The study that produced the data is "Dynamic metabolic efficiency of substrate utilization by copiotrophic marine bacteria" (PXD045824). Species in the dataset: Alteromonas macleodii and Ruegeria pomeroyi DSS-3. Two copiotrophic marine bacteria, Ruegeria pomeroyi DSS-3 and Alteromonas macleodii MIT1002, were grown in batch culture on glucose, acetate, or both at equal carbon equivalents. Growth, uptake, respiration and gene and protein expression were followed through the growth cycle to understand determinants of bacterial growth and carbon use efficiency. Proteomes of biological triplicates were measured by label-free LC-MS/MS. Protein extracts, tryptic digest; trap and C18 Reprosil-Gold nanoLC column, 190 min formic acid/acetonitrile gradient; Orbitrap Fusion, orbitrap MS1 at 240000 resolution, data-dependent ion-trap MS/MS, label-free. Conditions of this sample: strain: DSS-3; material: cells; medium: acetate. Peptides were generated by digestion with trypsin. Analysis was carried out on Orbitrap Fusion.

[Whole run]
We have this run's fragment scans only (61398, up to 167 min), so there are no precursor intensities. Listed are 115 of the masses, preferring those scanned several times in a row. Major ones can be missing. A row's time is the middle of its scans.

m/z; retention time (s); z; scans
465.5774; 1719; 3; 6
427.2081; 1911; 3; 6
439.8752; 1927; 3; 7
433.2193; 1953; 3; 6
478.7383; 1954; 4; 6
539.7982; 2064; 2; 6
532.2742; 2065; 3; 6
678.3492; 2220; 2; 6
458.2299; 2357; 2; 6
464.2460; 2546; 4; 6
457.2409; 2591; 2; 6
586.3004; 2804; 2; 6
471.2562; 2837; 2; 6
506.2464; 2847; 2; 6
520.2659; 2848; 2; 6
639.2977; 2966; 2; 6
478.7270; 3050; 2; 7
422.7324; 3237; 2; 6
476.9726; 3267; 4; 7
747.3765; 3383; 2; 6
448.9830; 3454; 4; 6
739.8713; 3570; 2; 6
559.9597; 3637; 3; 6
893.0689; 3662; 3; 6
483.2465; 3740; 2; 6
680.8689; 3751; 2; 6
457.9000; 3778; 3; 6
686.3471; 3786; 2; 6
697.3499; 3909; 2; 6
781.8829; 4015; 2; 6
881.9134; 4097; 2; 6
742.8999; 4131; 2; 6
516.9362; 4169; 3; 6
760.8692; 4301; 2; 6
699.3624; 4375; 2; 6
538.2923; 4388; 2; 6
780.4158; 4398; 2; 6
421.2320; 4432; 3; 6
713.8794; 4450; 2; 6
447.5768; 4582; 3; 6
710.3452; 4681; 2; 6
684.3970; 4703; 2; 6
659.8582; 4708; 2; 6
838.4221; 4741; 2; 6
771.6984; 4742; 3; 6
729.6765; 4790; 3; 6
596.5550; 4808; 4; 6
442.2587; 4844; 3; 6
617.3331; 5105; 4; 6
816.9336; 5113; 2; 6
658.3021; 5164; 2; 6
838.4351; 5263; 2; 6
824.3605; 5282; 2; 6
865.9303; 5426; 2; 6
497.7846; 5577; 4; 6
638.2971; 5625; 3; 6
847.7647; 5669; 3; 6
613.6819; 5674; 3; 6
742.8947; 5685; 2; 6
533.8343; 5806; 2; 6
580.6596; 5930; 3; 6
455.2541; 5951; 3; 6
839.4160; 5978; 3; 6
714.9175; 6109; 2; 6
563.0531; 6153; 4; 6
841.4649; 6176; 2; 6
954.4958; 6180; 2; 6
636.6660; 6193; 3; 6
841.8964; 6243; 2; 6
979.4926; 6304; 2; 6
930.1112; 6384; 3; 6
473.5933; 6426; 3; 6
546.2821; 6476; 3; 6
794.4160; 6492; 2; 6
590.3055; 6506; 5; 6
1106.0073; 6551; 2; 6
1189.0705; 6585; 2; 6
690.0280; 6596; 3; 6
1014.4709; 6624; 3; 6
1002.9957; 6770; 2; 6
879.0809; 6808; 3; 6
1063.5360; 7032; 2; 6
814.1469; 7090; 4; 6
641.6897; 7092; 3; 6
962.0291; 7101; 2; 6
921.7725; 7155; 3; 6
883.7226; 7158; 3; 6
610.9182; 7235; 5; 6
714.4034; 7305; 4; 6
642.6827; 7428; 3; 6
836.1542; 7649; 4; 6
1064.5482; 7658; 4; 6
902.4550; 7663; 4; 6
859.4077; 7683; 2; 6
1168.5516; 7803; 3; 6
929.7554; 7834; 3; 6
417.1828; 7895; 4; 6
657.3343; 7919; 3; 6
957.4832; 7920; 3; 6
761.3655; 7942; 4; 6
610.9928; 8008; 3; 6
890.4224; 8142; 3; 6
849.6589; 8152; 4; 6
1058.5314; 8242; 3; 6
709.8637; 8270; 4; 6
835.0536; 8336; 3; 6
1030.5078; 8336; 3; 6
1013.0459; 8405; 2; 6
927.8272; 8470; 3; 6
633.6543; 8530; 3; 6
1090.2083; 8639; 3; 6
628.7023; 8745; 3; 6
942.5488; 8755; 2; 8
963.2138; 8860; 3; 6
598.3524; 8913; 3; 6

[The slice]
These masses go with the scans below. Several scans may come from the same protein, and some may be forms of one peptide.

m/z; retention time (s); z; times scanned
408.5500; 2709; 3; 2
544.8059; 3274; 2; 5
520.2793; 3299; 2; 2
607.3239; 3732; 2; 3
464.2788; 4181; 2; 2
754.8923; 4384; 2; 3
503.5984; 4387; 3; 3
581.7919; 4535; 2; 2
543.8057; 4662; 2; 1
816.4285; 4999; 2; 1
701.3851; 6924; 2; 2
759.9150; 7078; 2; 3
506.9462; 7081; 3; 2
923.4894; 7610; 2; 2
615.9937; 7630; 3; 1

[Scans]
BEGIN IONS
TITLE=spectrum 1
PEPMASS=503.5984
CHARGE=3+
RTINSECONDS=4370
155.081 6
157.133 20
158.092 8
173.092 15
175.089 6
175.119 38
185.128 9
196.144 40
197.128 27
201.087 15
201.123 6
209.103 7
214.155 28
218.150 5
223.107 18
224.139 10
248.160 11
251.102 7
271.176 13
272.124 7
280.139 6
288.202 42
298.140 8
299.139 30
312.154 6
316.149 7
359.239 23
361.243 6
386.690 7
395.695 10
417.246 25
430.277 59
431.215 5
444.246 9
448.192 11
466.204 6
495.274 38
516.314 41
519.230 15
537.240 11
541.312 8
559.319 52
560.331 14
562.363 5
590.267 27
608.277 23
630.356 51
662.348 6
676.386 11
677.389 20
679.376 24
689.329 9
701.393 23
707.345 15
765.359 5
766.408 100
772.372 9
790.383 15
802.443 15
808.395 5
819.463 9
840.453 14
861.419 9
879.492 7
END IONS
What each peak is: 175.119 [y1], 288.202 [y2], 359.239 [y3], 430.277 [y4], 559.319 [y5], 630.356 [y6], 701.393 [y7], 802.443 [y8], 466.204 [b4], 537.240 [b5], 608.277 [b6], 707.345 [b7], 808.395 [b8], 158.092 [y1-17], 271.176 [y2-17], 541.312 [y5-18], 448.192 [b4-18], 519.230 [b5-18], 590.267 [b6-18], 689.329 [b7-18], 790.383 [b8-18], 395.695 [b8-18^2], 861.419 [b9-18], 431.215 [b9-18^2], 155.081 [int TA-18], 157.133 [int AL-28], 173.092 [int TA], 185.128 [int AL], 201.087 [int AE], 201.123 [int VT], 209.103 [int AH], 272.124 [int AAE], 280.139 [int AHA]
Top hit: EQAHAAVTAAEAALR
Certainty: 99%
Source protein: Efflux transporter, RND family, MFP subunit (SPO1497, Q5LTB7)
Another precursor seems to contribute: QISYVELR, 2+, precursor 504.28. Ions: 417.246 [y3], 516.314 [y4], 679.376 [y5], 766.408 [y6], 879.492 [y7]

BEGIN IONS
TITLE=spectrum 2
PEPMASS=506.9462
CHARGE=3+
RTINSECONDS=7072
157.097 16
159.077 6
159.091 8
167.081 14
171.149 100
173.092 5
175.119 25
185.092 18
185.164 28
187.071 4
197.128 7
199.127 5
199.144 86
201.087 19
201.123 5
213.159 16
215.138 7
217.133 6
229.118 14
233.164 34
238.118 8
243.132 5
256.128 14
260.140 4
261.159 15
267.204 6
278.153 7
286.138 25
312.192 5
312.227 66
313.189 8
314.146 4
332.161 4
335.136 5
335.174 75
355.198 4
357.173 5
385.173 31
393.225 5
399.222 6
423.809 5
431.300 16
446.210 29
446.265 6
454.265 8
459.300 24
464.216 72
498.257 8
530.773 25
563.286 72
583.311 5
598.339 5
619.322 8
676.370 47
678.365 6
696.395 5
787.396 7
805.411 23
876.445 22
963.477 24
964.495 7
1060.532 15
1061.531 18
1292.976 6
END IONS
What each peak is: 278.153 [y2], 335.174 [y3], 464.216 [y4], 563.286 [y5], 676.370 [y6], 805.411 [y7], 876.445 [y8], 963.477 [y9], 1060.532 [y10], 530.773 [y10^2], 199.144 [b2], 312.227 [b3], 459.300 [b4], 260.140 [y2-18], 446.210 [y4-18], 787.396 [y7-18], 171.149 [a2], 431.300 [a4], 157.097 [int PS-28], 159.077 [int SA], 167.081 [int PS-18], 173.092 [int AE-28], 185.092 [int PS], 185.164 [int VL-28], 187.071 [int EG], 201.087 [int AE], 201.123 [int VE-28], 213.159 [int VL], 215.138 [int EL-28], 229.118 [int VE], 233.164 [int LF-28], 238.118 [int PSA-18], 243.132 [int EL], 256.128 [int PSA], 261.159 [int LF], 286.138 [int VEG], 314.146 [int FPS-18], 332.161 [int FPS], 385.173 [int PSAE], 399.222 [int LVEG], 498.257 [int PSAEL], 1061.531 [y10 iso1]
Top hit: VVLFPSAELVEGMK
Certainty: 99%
Source protein: Efflux transporter, RND family, MFP subunit (SPO1497, Q5LTB7)

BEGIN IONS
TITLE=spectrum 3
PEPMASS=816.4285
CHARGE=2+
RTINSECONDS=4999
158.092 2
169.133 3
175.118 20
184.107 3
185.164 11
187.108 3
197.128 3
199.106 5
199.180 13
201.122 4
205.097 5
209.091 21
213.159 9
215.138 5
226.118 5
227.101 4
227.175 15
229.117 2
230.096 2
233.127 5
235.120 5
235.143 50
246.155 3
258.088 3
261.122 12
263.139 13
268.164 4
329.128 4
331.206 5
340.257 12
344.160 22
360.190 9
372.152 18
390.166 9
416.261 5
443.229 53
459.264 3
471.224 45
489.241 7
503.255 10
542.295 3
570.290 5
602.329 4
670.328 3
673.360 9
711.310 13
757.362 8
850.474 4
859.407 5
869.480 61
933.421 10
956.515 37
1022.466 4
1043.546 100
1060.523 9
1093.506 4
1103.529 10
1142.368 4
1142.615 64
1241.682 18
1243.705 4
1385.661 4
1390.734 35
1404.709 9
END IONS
What each peak is: 175.118 [y1], 416.261 [y3], 602.329 [y5], 673.360 [y6], 869.480 [y8], 956.515 [y9], 1043.546 [y10], 1142.615 [y11], 1241.682 [y12], 227.101 [b2], 390.166 [b3], 489.241 [b4], 859.407 [b8], 158.092 [y1-17], 209.091 [b2-18], 372.152 [b3-18], 471.224 [b4-18], 570.290 [b5-18], 199.106 [a2], 169.133 [int PV-28], 187.108 [int VS], 197.128 [int PV], 233.127 [int PY-28], 235.143 [int YV-28], 261.122 [int PY], 263.139 [int YV], 268.164 [int PVA], 360.190 [int PYV]
Top hit: EPYVVSSPVAGELQR at M+1
Certainty: 99%
Source protein: Efflux transporter, RND family, MFP subunit (SPO1497, Q5LTB7)

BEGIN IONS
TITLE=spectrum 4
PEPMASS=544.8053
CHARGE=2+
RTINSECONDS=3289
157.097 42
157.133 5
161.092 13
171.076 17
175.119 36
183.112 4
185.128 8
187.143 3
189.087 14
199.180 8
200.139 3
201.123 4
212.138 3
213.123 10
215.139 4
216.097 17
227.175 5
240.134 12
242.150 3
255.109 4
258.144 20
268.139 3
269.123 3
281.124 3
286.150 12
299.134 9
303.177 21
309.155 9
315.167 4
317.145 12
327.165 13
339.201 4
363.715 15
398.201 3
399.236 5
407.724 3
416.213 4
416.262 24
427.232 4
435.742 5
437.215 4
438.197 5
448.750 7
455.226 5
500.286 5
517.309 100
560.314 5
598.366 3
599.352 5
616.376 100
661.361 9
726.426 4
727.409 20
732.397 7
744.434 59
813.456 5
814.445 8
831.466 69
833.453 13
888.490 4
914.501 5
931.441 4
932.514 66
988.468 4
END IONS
What each peak is: 175.119 [y1], 303.177 [y2], 416.262 [y3], 517.309 [y4], 616.376 [y5], 744.434 [y6], 831.466 [y7], 932.514 [y8], 157.097 [b2], 258.144 [b3], 286.150 [y2-17], 399.236 [y3-17], 500.286 [y4-17], 598.366 [y5-18], 599.352 [y5-17], 726.426 [y6-18], 727.409 [y6-17], 363.715 [y6-18^2], 813.456 [y7-18], 814.445 [y7-17], 407.724 [y7-17^2], 240.134 [b3-18], 327.165 [b4-18], 455.226 [b5-18], 161.092 [int TS-28], 171.076 [int TS-18], 183.112 [int VT-18], 187.143 [int TL-28], 189.087 [int TS], 201.123 [int VT], 215.139 [int TL], 216.097 [int SQ], 242.150 [int LQ], 299.134 [int TSQ-18], 315.167 [int SQV], 317.145 [int TSQ], 416.213 [int VTSQ]
Top hit: GVTSQVTLQR
Certainty: 99%
Source protein: Efflux transporter, RND family, MFP subunit (SPO1497, Q5LTB7)

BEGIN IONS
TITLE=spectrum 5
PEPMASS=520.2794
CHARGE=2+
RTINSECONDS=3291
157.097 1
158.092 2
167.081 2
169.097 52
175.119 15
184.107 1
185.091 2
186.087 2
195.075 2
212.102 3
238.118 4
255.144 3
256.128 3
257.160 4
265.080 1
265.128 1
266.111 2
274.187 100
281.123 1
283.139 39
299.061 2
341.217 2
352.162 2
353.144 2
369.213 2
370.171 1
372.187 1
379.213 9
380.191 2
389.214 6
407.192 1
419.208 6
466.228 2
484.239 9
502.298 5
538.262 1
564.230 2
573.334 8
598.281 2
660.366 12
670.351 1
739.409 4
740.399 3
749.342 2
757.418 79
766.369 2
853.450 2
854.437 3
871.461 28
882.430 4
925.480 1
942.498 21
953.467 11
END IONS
What each peak is: 175.119 [y1], 274.187 [y2], 389.214 [y3], 502.298 [y4], 573.334 [y5], 660.366 [y6], 757.418 [y7], 379.213 [y7^2], 871.461 [y8], 942.498 [y9], 169.097 [b2], 283.139 [b3], 380.191 [b4], 538.262 [b6], 766.369 [b8], 158.092 [y1-17], 257.160 [y2-17], 372.187 [y3-17], 739.409 [y7-18], 740.399 [y7-17], 853.450 [y8-18], 854.437 [y8-17], 925.480 [y9-17], 265.128 [b3-18], 266.111 [b3-17], 749.342 [b8-17], 255.144 [a3], 157.097 [int PS-28], 167.081 [int PS-18], 184.107 [int NP-28], 185.091 [int PS], 186.087 [int AN], 212.102 [int NP], 238.118 [int PSA-18], 256.128 [int PSA], 369.213 [int PSAL], 370.171 [int ANPS], 484.239 [int PSALD]
Top hit: PANPSALDVR
Certainty: 99%
Source protein: Efflux transporter, RND family, MFP subunit (SPO1497, Q5LTB7)

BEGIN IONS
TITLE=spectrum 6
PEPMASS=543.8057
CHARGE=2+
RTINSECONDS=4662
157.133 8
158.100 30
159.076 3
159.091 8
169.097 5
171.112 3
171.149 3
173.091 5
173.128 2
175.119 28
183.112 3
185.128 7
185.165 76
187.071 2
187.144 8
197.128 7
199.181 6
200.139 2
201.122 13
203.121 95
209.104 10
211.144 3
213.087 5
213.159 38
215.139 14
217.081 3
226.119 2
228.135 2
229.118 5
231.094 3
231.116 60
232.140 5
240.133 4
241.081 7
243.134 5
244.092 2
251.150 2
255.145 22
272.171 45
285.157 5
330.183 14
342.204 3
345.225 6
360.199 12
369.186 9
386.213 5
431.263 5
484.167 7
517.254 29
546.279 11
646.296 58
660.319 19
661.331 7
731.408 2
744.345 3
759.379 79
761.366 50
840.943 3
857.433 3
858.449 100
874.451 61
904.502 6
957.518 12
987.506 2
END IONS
What each peak is: 175.119 [y1], 360.199 [y4], 546.279 [y5], 660.319 [y6], 761.366 [y7], 874.451 [y8], 213.159 [b2], 744.345 [y7-17], 857.433 [y8-17], 185.165 [a2], 159.091 [imm. W]
Top hit: VIITNWGGAR
Certainty: 99%
Source protein: Efflux transporter, RND family, MFP subunit (SPO1497, Q5LTB7)
Another precursor seems to contribute: MVVIEMNPR, 2+, precursor 544.78. Ions: 231.116 [b2], 272.171 [y2], 330.183 [b3], 386.213 [y3], 517.254 [y4], 646.296 [y5], 759.379 [y6], 858.449 [y7], 957.518 [y8]

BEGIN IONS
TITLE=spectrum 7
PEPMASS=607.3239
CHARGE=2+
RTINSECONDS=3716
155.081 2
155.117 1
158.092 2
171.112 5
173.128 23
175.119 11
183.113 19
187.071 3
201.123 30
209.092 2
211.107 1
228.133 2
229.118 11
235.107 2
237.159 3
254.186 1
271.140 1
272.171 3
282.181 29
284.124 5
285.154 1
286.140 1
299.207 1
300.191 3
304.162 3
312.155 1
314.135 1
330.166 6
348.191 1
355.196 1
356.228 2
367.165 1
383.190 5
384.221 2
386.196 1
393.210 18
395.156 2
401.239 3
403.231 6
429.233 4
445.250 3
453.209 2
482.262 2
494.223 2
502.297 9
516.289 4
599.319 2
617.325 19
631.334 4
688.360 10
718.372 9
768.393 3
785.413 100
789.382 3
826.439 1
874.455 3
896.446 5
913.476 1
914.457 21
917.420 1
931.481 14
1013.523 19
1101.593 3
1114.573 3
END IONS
What each peak is: 175.119 [y1], 304.162 [y2], 403.231 [y3], 502.297 [y4], 631.334 [y5], 688.360 [y6], 785.413 [y7], 393.210 [y7^2], 914.457 [y8], 1013.523 [y9], 1114.573 [y10], 201.123 [b2], 300.191 [b3], 429.233 [b4], 158.092 [y1-17], 768.393 [y7-17], 896.446 [y8-18], 183.113 [b2-18], 282.181 [b3-18], 173.128 [a2], 401.239 [a4], 155.081 [int PG], 187.071 [int GE], 211.107 [int VE-18], 229.118 [int VE], 284.124 [int EPG], 286.140 [int GEV], 312.155 [int TVE-18], 330.166 [int TVE], 383.190 [int VEPG], 482.262 [int PGEVV]
Top hit: VTVEPGEVVER
Certainty: 99%
Source protein: Efflux transporter, RND family, MFP subunit (SPO1497, Q5LTB7)

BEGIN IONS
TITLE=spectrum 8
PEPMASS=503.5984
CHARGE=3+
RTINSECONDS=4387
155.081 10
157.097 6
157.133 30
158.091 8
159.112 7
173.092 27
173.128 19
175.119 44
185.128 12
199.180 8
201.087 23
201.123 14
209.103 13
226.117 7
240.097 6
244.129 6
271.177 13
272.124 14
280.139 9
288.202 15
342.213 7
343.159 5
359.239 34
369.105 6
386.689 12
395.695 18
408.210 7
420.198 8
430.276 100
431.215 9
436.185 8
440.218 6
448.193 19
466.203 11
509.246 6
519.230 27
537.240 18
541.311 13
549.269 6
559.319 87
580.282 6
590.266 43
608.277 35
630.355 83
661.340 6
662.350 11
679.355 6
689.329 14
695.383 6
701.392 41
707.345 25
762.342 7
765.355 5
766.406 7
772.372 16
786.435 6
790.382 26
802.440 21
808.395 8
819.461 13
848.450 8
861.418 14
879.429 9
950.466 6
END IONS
The same precursor as scan 1 and at about the same time. The peaks in common include that scan's y1, y2, y3, y4, y5, y6, y7 and y8.
What each peak is: 175.119 [y1], 288.202 [y2], 359.239 [y3], 430.276 [y4], 559.319 [y5], 630.355 [y6], 701.392 [y7], 802.440 [y8], 466.203 [b4], 537.240 [b5], 608.277 [b6], 707.345 [b7], 808.395 [b8], 879.429 [b9], 440.218 [b9^2], 950.466 [b10], 158.091 [y1-17], 271.177 [y2-17], 342.213 [y3-17], 541.311 [y5-18], 240.097 [b2-18], 448.193 [b4-18], 519.230 [b5-18], 590.266 [b6-18], 689.329 [b7-18], 790.382 [b8-18], 395.695 [b8-18^2], 861.418 [b9-18], 431.215 [b9-18^2], 509.246 [a5], 580.282 [a6], 679.355 [a7], 155.081 [int TA-18], 157.133 [int AL-28], 173.092 [int TA], 173.128 [int VT-28], 185.128 [int AL], 201.087 [int AE], 201.123 [int VT], 209.103 [int AH], 226.117 [int TAA-18], 244.129 [int TAA], 272.124 [int AAE], 280.139 [int AHA], 343.159 [int AAEA]
Top hit: EQAHAAVTAAEAALR
Certainty: 99%
Source protein: Efflux transporter, RND family, MFP subunit (SPO1497, Q5LTB7)

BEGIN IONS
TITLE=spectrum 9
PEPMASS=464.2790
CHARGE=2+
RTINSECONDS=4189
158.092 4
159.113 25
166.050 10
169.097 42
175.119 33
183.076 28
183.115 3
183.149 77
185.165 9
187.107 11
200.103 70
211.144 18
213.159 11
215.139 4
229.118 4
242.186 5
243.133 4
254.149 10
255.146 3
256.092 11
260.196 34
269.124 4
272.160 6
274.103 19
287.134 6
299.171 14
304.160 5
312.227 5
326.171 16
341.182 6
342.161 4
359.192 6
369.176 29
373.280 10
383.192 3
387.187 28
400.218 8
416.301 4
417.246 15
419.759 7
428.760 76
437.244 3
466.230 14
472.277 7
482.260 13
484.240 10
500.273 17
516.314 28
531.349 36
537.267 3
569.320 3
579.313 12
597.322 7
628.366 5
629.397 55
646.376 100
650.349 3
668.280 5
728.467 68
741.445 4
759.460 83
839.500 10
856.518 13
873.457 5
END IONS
What each peak is: 260.196 [y2], 373.280 [y3], 531.349 [y5], 646.376 [y6], 759.460 [y7], 856.518 [y8], 428.760 [y8^2], 169.097 [b2], 242.186 [y2-18], 628.366 [y6-18], 741.445 [y7-18], 419.759 [y8-18^2], 537.267 [b6-18], 650.349 [b7-18], 254.149 [int GTI-18], 256.092 [int DGT-18], 272.160 [int GTI], 274.103 [int DGT], 326.171 [int PID], 383.192 [int PIDG], 387.187 [int IDGT], 484.240 [int PIDGT], 597.322 [int PIDGTI]
Top hit: APIDGTILK
Certainty: 99%
Source protein: Efflux transporter, RND family, MFP subunit (SPO1497, Q5LTB7)

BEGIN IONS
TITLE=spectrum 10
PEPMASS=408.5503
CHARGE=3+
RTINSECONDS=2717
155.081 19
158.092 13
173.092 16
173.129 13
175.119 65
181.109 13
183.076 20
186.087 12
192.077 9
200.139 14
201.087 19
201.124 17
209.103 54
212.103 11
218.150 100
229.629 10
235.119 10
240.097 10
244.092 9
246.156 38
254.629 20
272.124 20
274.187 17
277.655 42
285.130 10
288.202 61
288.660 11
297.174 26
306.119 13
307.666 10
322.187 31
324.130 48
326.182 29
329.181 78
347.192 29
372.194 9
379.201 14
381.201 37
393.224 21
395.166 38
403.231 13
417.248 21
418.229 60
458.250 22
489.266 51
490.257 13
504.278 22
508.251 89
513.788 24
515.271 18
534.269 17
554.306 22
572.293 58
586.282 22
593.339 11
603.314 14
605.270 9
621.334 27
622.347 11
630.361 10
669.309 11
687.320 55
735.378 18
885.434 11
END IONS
What each peak is: 218.150 [y2], 347.192 [y3], 418.229 [y4], 489.266 [y5], 603.314 [y6], 322.187 [b3], 393.224 [b4], 508.251 [b5], 254.629 [b5^2], 621.334 [b6], 735.378 [b7], 200.139 [y2-18], 201.124 [y2-17], 329.181 [y3-18], 586.282 [y6-17], 885.434 [y9-17], 593.339 [a6], 272.124 [int AAE], 324.130 [int HAD], 395.166 [int AHAD]
Top hit: LAHADLNAAEAK
Certainty: 99%
Source protein: Efflux transporter, RND family, MFP subunit (SPO1497, Q5LTB7)

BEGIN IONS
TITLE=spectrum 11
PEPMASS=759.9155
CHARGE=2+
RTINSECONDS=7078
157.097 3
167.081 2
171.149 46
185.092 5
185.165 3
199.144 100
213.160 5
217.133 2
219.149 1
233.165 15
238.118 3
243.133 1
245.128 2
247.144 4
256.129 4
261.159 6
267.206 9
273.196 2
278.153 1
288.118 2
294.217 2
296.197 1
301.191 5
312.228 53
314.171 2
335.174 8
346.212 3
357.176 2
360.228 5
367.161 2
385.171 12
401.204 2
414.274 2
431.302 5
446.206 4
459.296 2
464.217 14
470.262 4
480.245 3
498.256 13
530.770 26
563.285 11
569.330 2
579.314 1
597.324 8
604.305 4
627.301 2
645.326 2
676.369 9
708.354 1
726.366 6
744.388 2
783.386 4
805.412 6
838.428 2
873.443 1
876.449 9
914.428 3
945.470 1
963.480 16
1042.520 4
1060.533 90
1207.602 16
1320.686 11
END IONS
Same neutral mass as scan 2, at another charge and at about the same time. Recurring here: that scan's y4, y5, y6, y7, y8, y9, y10 and y10^2.
What each peak is: 278.153 [y2], 335.174 [y3], 464.217 [y4], 563.285 [y5], 676.369 [y6], 805.412 [y7], 876.449 [y8], 963.480 [y9], 1060.533 [y10], 530.770 [y10^2], 1207.602 [y11], 604.305 [y11^2], 1320.686 [y12], 199.144 [b2], 312.228 [b3], 459.296 [b4], 446.206 [y4-18], 945.470 [y9-18], 1042.520 [y10-18], 294.217 [b3-18], 171.149 [a2], 431.302 [a4], 157.097 [int PS-28], 167.081 [int PS-18], 185.092 [int PS], 185.165 [int VL-28], 213.160 [int VL], 217.133 [int FP-28], 233.165 [int LF-28], 238.118 [int PSA-18], 243.133 [int EL], 245.128 [int FP], 256.129 [int PSA], 261.159 [int LF], 288.118 [int SAE], 314.171 [int AEL], 360.228 [int VLF], 385.171 [int PSAE], 401.204 [int SAEL], 498.256 [int PSAEL], 597.324 [int PSAELV]
Top hit: VVLFPSAELVEGMK
Certainty: 99%
Source protein: Efflux transporter, RND family, MFP subunit (SPO1497, Q5LTB7)

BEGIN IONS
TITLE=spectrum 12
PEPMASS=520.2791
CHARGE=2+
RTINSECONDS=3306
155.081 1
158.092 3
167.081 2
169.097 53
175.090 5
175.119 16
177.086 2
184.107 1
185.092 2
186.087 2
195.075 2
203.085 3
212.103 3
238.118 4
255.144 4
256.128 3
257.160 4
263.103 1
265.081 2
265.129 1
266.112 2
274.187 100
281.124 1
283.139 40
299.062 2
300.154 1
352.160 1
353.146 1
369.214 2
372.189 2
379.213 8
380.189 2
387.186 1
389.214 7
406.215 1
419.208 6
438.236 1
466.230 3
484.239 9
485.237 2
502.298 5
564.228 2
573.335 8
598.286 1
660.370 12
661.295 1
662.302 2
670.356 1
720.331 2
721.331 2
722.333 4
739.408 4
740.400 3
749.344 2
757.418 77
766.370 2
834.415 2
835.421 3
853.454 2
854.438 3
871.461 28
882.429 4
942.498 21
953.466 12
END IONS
Same precursor as scan 5 and at about the same time. Shared peaks include scan 5's y3, y4, y5, y6, y7, y7^2, y8 and y9.
What each peak is: 175.119 [y1], 274.187 [y2], 389.214 [y3], 502.298 [y4], 573.335 [y5], 660.370 [y6], 757.418 [y7], 379.213 [y7^2], 871.461 [y8], 942.498 [y9], 169.097 [b2], 283.139 [b3], 380.189 [b4], 766.370 [b8], 158.092 [y1-17], 257.160 [y2-17], 372.189 [y3-17], 739.408 [y7-18], 853.454 [y8-18], 854.438 [y8-17], 265.129 [b3-18], 266.112 [b3-17], 749.344 [b8-17], 255.144 [a3], 167.081 [int PS-18], 184.107 [int NP-28], 185.092 [int PS], 186.087 [int AN], 212.103 [int NP], 238.118 [int PSA-18], 256.128 [int PSA], 300.154 [int ALD], 369.214 [int PSAL], 387.186 [int SALD], 484.239 [int PSALD]
Top hit: PANPSALDVR
Certainty: 99%
Source protein: Efflux transporter, RND family, MFP subunit (SPO1497, Q5LTB7)

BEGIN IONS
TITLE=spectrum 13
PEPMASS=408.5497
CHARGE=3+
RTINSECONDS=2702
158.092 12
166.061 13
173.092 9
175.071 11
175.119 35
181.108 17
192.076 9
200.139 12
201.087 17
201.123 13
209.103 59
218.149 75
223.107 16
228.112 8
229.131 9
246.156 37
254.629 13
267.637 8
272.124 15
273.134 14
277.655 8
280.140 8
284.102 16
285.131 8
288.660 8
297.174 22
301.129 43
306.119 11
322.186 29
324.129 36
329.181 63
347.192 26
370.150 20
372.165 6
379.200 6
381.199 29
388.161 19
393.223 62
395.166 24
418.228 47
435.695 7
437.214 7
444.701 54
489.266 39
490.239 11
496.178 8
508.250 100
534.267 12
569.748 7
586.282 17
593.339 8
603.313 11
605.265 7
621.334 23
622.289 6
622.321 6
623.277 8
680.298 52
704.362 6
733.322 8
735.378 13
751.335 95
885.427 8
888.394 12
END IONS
Same precursor as scan 10 and at about the same time. Shared peaks include that scan's b5^2, b6, b7, y2, y3, y4, y5 and y6.
What each peak is: 218.149 [y2], 347.192 [y3], 418.228 [y4], 489.266 [y5], 603.313 [y6], 322.186 [b3], 393.223 [b4], 508.250 [b5], 254.629 [b5^2], 621.334 [b6], 735.378 [b7], 200.139 [y2-18], 201.123 [y2-17], 329.181 [y3-18], 586.282 [y6-17], 885.427 [y9-17], 490.239 [b5-18], 593.339 [a6], 272.124 [int AAE], 280.140 [int AHA], 324.129 [int HAD], 395.166 [int AHAD], 437.214 [int HADL]
Top hit: LAHADLNAAEAK
Certainty: 99%
Source protein: Efflux transporter, RND family, MFP subunit (SPO1497, Q5LTB7)
Another precursor seems to contribute: SSYHAGDDFAR, 3+, precursor 409.18. Ions: 175.071 [b2], 175.119 [y1], 246.156 [y2], 623.277 [y5], 680.298 [y6], 751.335 [y7], 888.394 [y8]

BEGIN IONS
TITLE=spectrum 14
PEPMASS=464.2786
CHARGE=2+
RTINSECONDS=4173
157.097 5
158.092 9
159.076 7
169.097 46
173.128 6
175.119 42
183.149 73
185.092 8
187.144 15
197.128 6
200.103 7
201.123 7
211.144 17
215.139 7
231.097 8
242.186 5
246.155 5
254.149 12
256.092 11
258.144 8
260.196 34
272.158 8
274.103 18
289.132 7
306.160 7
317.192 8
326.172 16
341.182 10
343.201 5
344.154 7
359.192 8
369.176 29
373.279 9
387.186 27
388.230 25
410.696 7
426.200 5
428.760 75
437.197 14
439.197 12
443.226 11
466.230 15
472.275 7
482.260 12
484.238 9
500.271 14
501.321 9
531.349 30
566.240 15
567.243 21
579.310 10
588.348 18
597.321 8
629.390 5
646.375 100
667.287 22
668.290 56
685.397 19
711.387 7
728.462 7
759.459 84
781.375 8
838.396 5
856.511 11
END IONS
The same precursor as scan 9 and at about the same time. Recurring here: scan 9's b2, y2, y3, y5, y6, y7, y8 and y8^2.
What each peak is: 260.196 [y2], 373.279 [y3], 531.349 [y5], 646.375 [y6], 759.459 [y7], 856.511 [y8], 428.760 [y8^2], 169.097 [b2], 242.186 [y2-18], 254.149 [int GTI-18], 256.092 [int DGT-18], 272.158 [int GTI], 274.103 [int DGT], 326.172 [int PID], 387.186 [int IDGT], 484.238 [int PIDGT], 597.321 [int PIDGTI]
Top hit: APIDGTILK
Certainty: 99%
Source protein: Efflux transporter, RND family, MFP subunit (SPO1497, Q5LTB7)
Another precursor seems to contribute: SGLTEMMR, 2+, precursor 462.72. Ions: 175.119 [y1], 258.144 [b3], 306.160 [y2], 359.192 [b4], 437.197 [y3], 566.240 [y4], 667.287 [y5]

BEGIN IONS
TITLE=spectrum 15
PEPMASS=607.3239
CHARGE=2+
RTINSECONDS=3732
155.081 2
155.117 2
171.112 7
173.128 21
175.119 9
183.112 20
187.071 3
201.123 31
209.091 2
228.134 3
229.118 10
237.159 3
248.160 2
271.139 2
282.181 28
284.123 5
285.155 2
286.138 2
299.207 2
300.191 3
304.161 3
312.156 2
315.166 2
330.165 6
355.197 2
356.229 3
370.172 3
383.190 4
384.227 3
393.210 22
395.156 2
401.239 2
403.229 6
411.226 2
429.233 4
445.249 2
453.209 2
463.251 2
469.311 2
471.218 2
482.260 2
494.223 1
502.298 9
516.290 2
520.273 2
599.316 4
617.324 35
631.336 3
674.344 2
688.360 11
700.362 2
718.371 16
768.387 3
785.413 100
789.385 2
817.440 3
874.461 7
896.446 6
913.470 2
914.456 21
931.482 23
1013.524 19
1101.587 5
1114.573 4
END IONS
Same precursor as scan 7 and at about the same time. Recurring here: scan 7's y4, y5, y6, y7, y7^2, y8, y9 and y10.
What each peak is: 175.119 [y1], 304.161 [y2], 403.229 [y3], 502.298 [y4], 631.336 [y5], 688.360 [y6], 785.413 [y7], 393.210 [y7^2], 914.456 [y8], 1013.524 [y9], 1114.573 [y10], 201.123 [b2], 300.191 [b3], 429.233 [b4], 768.387 [y7-17], 896.446 [y8-18], 183.112 [b2-18], 282.181 [b3-18], 411.226 [b4-18], 173.128 [a2], 401.239 [a4], 155.081 [int PG], 187.071 [int GE], 229.118 [int VE], 284.123 [int EPG], 286.138 [int GEV], 312.156 [int TVE-18], 330.165 [int TVE], 383.190 [int VEPG], 482.260 [int PGEVV]
Top hit: VTVEPGEVVER
Certainty: 99%
Source protein: Efflux transporter, RND family, MFP subunit (SPO1497, Q5LTB7)

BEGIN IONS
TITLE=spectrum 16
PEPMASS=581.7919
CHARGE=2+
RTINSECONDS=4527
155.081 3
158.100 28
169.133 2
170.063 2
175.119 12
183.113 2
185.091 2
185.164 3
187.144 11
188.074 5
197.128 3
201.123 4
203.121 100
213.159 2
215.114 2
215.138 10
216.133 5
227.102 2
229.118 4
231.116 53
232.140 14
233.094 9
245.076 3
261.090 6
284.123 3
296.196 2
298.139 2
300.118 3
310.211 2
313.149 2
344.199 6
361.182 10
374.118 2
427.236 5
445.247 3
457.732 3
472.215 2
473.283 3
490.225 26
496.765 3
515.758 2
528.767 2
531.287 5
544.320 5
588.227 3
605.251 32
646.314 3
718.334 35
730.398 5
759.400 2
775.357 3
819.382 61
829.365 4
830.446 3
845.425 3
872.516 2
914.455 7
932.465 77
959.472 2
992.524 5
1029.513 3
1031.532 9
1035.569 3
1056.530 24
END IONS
What each peak is: 175.119 [y1], 232.140 [y2], 361.182 [y3], 490.225 [y4], 605.251 [y5], 718.334 [y6], 819.382 [y7], 932.465 [y8], 1031.532 [y9], 231.116 [b2], 344.199 [b3], 445.247 [b4], 215.114 [y2-17], 472.215 [y4-18], 588.227 [y5-17], 914.455 [y8-18], 457.732 [y8-18^2], 427.236 [b4-18], 203.121 [a2], 185.164 [int VL-28], 187.144 [int LT-28], 197.128 [int LT-18], 201.123 [int ID-28], 213.159 [int VL], 215.138 [int LT], 229.118 [int ID], 245.076 [int DE], 374.118 [int DEE]
Top hit: MVLTIDEEGR
Certainty: 99%
Source protein: Efflux transporter, RND family, MFP subunit (SPO1497, Q5LTB7)

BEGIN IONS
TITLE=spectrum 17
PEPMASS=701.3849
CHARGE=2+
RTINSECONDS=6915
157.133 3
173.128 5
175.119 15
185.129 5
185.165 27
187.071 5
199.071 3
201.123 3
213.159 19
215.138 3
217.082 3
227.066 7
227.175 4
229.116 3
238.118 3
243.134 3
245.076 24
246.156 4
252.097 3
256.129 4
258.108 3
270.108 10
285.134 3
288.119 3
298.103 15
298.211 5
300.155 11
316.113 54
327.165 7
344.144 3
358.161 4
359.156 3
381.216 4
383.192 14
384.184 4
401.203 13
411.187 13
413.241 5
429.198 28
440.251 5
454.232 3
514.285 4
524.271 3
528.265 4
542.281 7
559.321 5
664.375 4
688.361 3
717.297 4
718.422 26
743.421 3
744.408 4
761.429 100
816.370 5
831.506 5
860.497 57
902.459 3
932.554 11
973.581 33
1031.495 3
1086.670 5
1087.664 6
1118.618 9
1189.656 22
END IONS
What each peak is: 175.119 [y1], 664.375 [y6], 761.429 [y7], 381.216 [y7^2], 860.497 [y8], 973.581 [y9], 1086.670 [y10], 245.076 [b2], 316.113 [b3], 429.198 [b4], 542.281 [b5], 743.421 [y7-18], 744.408 [y7-17], 227.066 [b2-18], 298.103 [b3-18], 411.187 [b4-18], 524.271 [b5-18], 217.082 [a2], 288.119 [a3], 401.203 [a4], 514.285 [a5], 157.133 [int AL-28], 185.129 [int AL], 185.165 [int IV-28], 187.071 [int DA], 213.159 [int IV], 227.175 [int LI], 238.118 [int PSA-18], 256.129 [int PSA], 298.211 [int ALI], 300.155 [int DAL], 327.165 [int PSAA], 413.241 [int DALI], 440.251 [int PSAAL], 1087.664 [y10 iso1]
Top hit: EDALIVPSAALFR
Certainty: 90%
Source protein: Efflux transporter, RND family, MFP subunit (SPO1497, Q5LTB7)

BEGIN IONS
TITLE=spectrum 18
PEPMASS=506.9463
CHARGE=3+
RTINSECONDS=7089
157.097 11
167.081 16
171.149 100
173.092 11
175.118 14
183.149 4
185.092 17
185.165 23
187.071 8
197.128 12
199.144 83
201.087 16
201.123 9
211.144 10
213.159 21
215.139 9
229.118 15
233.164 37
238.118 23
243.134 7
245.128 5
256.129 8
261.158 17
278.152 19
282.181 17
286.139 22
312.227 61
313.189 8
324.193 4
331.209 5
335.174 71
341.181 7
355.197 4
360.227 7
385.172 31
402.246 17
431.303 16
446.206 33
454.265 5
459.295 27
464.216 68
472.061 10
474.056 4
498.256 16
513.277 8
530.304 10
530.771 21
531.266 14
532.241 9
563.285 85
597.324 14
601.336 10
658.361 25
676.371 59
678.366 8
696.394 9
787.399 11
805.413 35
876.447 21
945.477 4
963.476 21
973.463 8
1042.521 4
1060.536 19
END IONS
Same precursor as scan 2 and at about the same time. Shared peaks include scan 2's y4, y5, y6, y7, y8, y9, y10 and y10^2.
What each peak is: 278.152 [y2], 335.174 [y3], 464.216 [y4], 563.285 [y5], 676.371 [y6], 805.413 [y7], 876.447 [y8], 963.476 [y9], 1060.536 [y10], 530.771 [y10^2], 199.144 [b2], 312.227 [b3], 459.295 [b4], 446.206 [y4-18], 658.361 [y6-18], 787.399 [y7-18], 945.477 [y9-18], 1042.521 [y10-18], 171.149 [a2], 431.303 [a4], 157.097 [int PS-28], 167.081 [int PS-18], 173.092 [int AE-28], 185.092 [int PS], 185.165 [int VL-28], 187.071 [int EG], 201.087 [int AE], 213.159 [int VL], 215.139 [int EL-28], 229.118 [int VE], 233.164 [int LF-28], 238.118 [int PSA-18], 243.134 [int EL], 245.128 [int FP], 256.129 [int PSA], 261.158 [int LF], 286.139 [int VEG], 360.227 [int VLF], 385.172 [int PSAE], 498.256 [int PSAEL]
Top hit: VVLFPSAELVEGMK
Certainty: 99%
Source protein: Efflux transporter, RND family, MFP subunit (SPO1497, Q5LTB7)
Another precursor seems to contribute: VTDPLALFGAQAVGR, 3+, precursor 505.61. Ions: 175.118 [y1], 201.123 [b2], 331.209 [y3], 402.246 [y4], 530.304 [y5], 597.324 [b6]

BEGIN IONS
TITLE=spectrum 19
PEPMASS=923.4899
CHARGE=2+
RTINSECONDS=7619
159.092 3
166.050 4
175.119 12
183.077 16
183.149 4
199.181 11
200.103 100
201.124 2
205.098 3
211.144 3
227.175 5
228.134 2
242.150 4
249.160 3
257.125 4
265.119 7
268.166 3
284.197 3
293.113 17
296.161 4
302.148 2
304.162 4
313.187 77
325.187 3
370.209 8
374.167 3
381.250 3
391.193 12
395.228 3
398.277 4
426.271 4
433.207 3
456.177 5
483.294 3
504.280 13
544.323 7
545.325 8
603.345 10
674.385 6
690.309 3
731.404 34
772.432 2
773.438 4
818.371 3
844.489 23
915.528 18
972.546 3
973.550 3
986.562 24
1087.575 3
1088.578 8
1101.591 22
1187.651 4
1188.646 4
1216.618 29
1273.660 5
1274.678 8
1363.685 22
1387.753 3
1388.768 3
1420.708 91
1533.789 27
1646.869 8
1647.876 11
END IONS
What each peak is: 175.119 [y1], 304.162 [y2], 391.193 [y3], 504.280 [y4], 603.345 [y5], 674.385 [y6], 731.404 [y7], 844.489 [y8], 915.528 [y9], 986.562 [y10], 1101.591 [y11], 1216.618 [y12], 1363.685 [y13], 1420.708 [y14], 1533.789 [y15], 1646.869 [y16], 200.103 [b2], 313.187 [b3], 426.271 [b4], 483.294 [b5], 374.167 [y3-17], 183.077 [b2-17], 296.161 [b3-17], 398.277 [a4], 199.181 [int LI-28], 201.124 [int LS], 205.098 [int GF], 227.175 [int LI], 228.134 [int GAV], 242.150 [int QL], 284.197 [int LIG], 433.207 [int IGFD], 1647.876 [y16 iso1]
Top hit: AQLIGFDDAALGAVLSER
Certainty: 99%
Source protein: Efflux transporter, RND family, MFP subunit (SPO1497, Q5LTB7)

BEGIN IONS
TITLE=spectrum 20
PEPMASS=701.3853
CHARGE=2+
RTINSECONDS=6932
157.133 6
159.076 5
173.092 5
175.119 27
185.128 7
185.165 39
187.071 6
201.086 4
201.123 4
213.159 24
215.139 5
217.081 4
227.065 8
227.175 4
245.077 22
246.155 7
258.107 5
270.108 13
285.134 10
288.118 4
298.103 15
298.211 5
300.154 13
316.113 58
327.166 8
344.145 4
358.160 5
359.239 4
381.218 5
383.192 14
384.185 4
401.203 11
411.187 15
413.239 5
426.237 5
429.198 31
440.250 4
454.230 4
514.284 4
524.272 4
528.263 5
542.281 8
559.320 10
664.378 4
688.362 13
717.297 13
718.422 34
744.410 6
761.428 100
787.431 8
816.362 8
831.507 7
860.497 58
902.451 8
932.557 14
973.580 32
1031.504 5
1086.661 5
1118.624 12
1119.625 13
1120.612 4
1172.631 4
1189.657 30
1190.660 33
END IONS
Same precursor as scan 17 and at about the same time. Recurring here: that scan's b5, y1, y6, y7, y7^2, y8, y9 and y10.
What each peak is: 175.119 [y1], 664.378 [y6], 761.428 [y7], 381.218 [y7^2], 860.497 [y8], 973.580 [y9], 1086.661 [y10], 245.077 [b2], 316.113 [b3], 429.198 [b4], 542.281 [b5], 227.065 [b2-18], 298.103 [b3-18], 411.187 [b4-18], 524.272 [b5-18], 217.081 [a2], 288.118 [a3], 401.203 [a4], 514.284 [a5], 157.133 [int AL-28], 159.076 [int SA], 185.128 [int AL], 185.165 [int IV-28], 187.071 [int DA], 213.159 [int IV], 227.175 [int LI], 298.211 [int ALI], 300.154 [int DAL], 327.166 [int PSAA], 413.239 [int DALI], 440.250 [int PSAAL]
Top hit: EDALIVPSAALFR
Certainty: 90%
Source protein: Efflux transporter, RND family, MFP subunit (SPO1497, Q5LTB7)

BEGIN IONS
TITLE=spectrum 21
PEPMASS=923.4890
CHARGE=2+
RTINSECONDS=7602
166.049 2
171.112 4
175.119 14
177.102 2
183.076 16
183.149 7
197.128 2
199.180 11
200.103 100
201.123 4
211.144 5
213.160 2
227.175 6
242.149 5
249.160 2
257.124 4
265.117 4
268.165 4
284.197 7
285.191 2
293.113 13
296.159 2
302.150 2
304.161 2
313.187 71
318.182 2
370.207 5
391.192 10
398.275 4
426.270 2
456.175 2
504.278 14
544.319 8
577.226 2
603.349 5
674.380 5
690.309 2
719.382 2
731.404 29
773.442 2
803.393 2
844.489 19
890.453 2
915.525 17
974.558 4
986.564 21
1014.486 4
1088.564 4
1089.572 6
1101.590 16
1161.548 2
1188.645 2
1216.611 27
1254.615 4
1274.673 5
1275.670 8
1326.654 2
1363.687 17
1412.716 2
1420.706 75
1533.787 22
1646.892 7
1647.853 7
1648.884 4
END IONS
The same precursor as scan 19 and at about the same time. The peaks in common include scan 19's y8, y9, y10, y11, y12, y13, y14 and y15.
What each peak is: 175.119 [y1], 304.161 [y2], 391.192 [y3], 504.278 [y4], 603.349 [y5], 674.380 [y6], 731.404 [y7], 844.489 [y8], 915.525 [y9], 986.564 [y10], 1101.590 [y11], 1216.611 [y12], 1363.687 [y13], 1420.706 [y14], 1533.787 [y15], 200.103 [b2], 313.187 [b3], 426.270 [b4], 183.076 [b2-17], 296.159 [b3-17], 285.191 [a3], 398.275 [a4], 171.112 [int IG], 199.180 [int LI-28], 201.123 [int LS], 213.160 [int VL], 227.175 [int LI], 242.149 [int QL], 284.197 [int LIG], 318.182 [int IGF]
Top hit: AQLIGFDDAALGAVLSER
Certainty: 99%
Source protein: Efflux transporter, RND family, MFP subunit (SPO1497, Q5LTB7)

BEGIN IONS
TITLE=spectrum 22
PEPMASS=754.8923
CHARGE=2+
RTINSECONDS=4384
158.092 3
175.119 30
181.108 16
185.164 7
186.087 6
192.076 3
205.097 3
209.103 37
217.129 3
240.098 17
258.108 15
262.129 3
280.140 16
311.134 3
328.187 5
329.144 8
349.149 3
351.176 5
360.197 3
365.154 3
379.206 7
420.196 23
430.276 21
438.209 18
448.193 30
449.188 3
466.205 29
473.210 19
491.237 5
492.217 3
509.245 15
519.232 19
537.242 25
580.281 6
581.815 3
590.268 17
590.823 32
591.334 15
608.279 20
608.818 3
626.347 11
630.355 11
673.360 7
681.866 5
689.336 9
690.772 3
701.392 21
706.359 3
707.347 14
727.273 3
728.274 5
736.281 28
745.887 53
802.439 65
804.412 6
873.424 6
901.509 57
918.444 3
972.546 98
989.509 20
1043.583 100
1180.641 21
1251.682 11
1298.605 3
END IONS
Same neutral mass as scan 1, in a different charge state and at about the same time. The peaks in common include scan 1's b5, b6, b7, y1, y4, y6, y7 and y8.
What each peak is: 175.119 [y1], 430.276 [y4], 630.355 [y6], 701.392 [y7], 802.439 [y8], 901.509 [y9], 972.546 [y10], 1043.583 [y11], 1180.641 [y12], 590.823 [y12^2], 1251.682 [y13], 626.347 [y13^2], 258.108 [b2], 329.144 [b3], 466.205 [b4], 537.242 [b5], 608.279 [b6], 707.347 [b7], 158.092 [y1-17], 581.815 [y12-18^2], 681.866 [y14-17^2], 240.098 [b2-18], 311.134 [b3-18], 448.193 [b4-18], 519.232 [b5-18], 590.268 [b6-18], 689.336 [b7-18], 438.209 [a4], 509.245 [a5], 580.281 [a6], 745.887 [p-18^2], 181.108 [int AH-28], 209.103 [int AH], 280.140 [int AHA], 351.176 [int AHAA], 379.206 [int HAAV]
Top hit: EQAHAAVTAAEAALR
Certainty: 99%
Source protein: Efflux transporter, RND family, MFP subunit (SPO1497, Q5LTB7)

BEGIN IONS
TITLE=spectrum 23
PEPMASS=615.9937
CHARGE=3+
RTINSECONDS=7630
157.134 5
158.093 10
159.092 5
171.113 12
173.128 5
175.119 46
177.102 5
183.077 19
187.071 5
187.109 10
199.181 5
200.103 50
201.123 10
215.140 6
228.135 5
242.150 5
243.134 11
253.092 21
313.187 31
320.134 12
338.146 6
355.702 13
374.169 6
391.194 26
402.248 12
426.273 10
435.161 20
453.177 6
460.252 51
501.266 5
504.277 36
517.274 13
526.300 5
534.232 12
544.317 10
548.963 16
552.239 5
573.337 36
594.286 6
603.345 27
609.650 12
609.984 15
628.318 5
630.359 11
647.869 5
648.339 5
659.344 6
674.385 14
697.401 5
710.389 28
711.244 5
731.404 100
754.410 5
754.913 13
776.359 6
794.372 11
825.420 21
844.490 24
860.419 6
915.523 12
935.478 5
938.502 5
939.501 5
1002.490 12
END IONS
The same neutral mass as scan 21, at another charge and at about the same time. Shared peaks include scan 21's y1, y3, y4, y5, y6, y7, y8 and y9.
What each peak is: 175.119 [y1], 391.194 [y3], 504.277 [y4], 603.345 [y5], 674.385 [y6], 731.404 [y7], 844.490 [y8], 915.523 [y9], 200.103 [b2], 313.187 [b3], 426.273 [b4], 630.359 [b6], 860.419 [b8], 1002.490 [b10], 158.093 [y1-17], 374.169 [y3-17], 183.077 [b2-17], 609.984 [p-18^3], 171.113 [int IG], 173.128 [int LS-28], 187.071 [int DA], 201.123 [int LS], 228.135 [int GAV], 242.150 [int QL]
Top hit: AQLIGFDDAALGAVLSER
Certainty: 99%
Source protein: Efflux transporter, RND family, MFP subunit (SPO1497, Q5LTB7)
Another precursor seems to contribute: EAHDVIELLDHLGLDR, 3+, precursor 615.65. Ions: 338.146 [b3], 460.252 [y4], 552.239 [b5], 573.337 [y5], 710.389 [y6], 794.372 [b7], 825.420 [y7], 938.502 [y8]

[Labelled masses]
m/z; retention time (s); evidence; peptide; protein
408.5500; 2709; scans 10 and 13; LAHADLNAAEAK; Efflux transporter, RND family, MFP subunit (Q5LTB7)
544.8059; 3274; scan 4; GVTSQVTLQR; Efflux transporter, RND family, MFP subunit (Q5LTB7)
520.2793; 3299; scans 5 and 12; PANPSALDVR; Efflux transporter, RND family, MFP subunit (Q5LTB7)
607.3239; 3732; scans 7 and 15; VTVEPGEVVER; Efflux transporter, RND family, MFP subunit (Q5LTB7)
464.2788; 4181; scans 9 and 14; APIDGTILK; Efflux transporter, RND family, MFP subunit (Q5LTB7)
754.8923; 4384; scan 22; EQAHAAVTAAEAALR; Efflux transporter, RND family, MFP subunit (Q5LTB7)
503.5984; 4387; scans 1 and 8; EQAHAAVTAAEAALR; Efflux transporter, RND family, MFP subunit (Q5LTB7)
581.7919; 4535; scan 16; MVLTIDEEGR; Efflux transporter, RND family, MFP subunit (Q5LTB7)
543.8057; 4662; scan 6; VIITNWGGAR; Efflux transporter, RND family, MFP subunit (Q5LTB7)
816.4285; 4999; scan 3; EPYVVSSPVAGELQR at M+1; Efflux transporter, RND family, MFP subunit (Q5LTB7)
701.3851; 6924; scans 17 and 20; EDALIVPSAALFR; Efflux transporter, RND family, MFP subunit (Q5LTB7)
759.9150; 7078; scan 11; VVLFPSAELVEGMK; Efflux transporter, RND family, MFP subunit (Q5LTB7)
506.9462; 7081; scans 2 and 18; VVLFPSAELVEGMK; Efflux transporter, RND family, MFP subunit (Q5LTB7)
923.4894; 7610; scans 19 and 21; AQLIGFDDAALGAVLSER; Efflux transporter, RND family, MFP subunit (Q5LTB7)
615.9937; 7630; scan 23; AQLIGFDDAALGAVLSER; Efflux transporter, RND family, MFP subunit (Q5LTB7)

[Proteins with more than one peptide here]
- Scans 1, 2, 3, 4, 5, 6, 7, 8, 9, 10, 11, 12, 13, 14, 15, 16, 17, 18, 19, 20, 21, 22 and 23: 12 peptides of Efflux transporter, RND family, MFP subunit (SPO1497, Q5LTB7). These scans cover residues 48-57, 62-87, 97-106, 109-135, 153-162, 193-210, 221-229, 274-283, 342-354 and 396-409 of its 416 residues.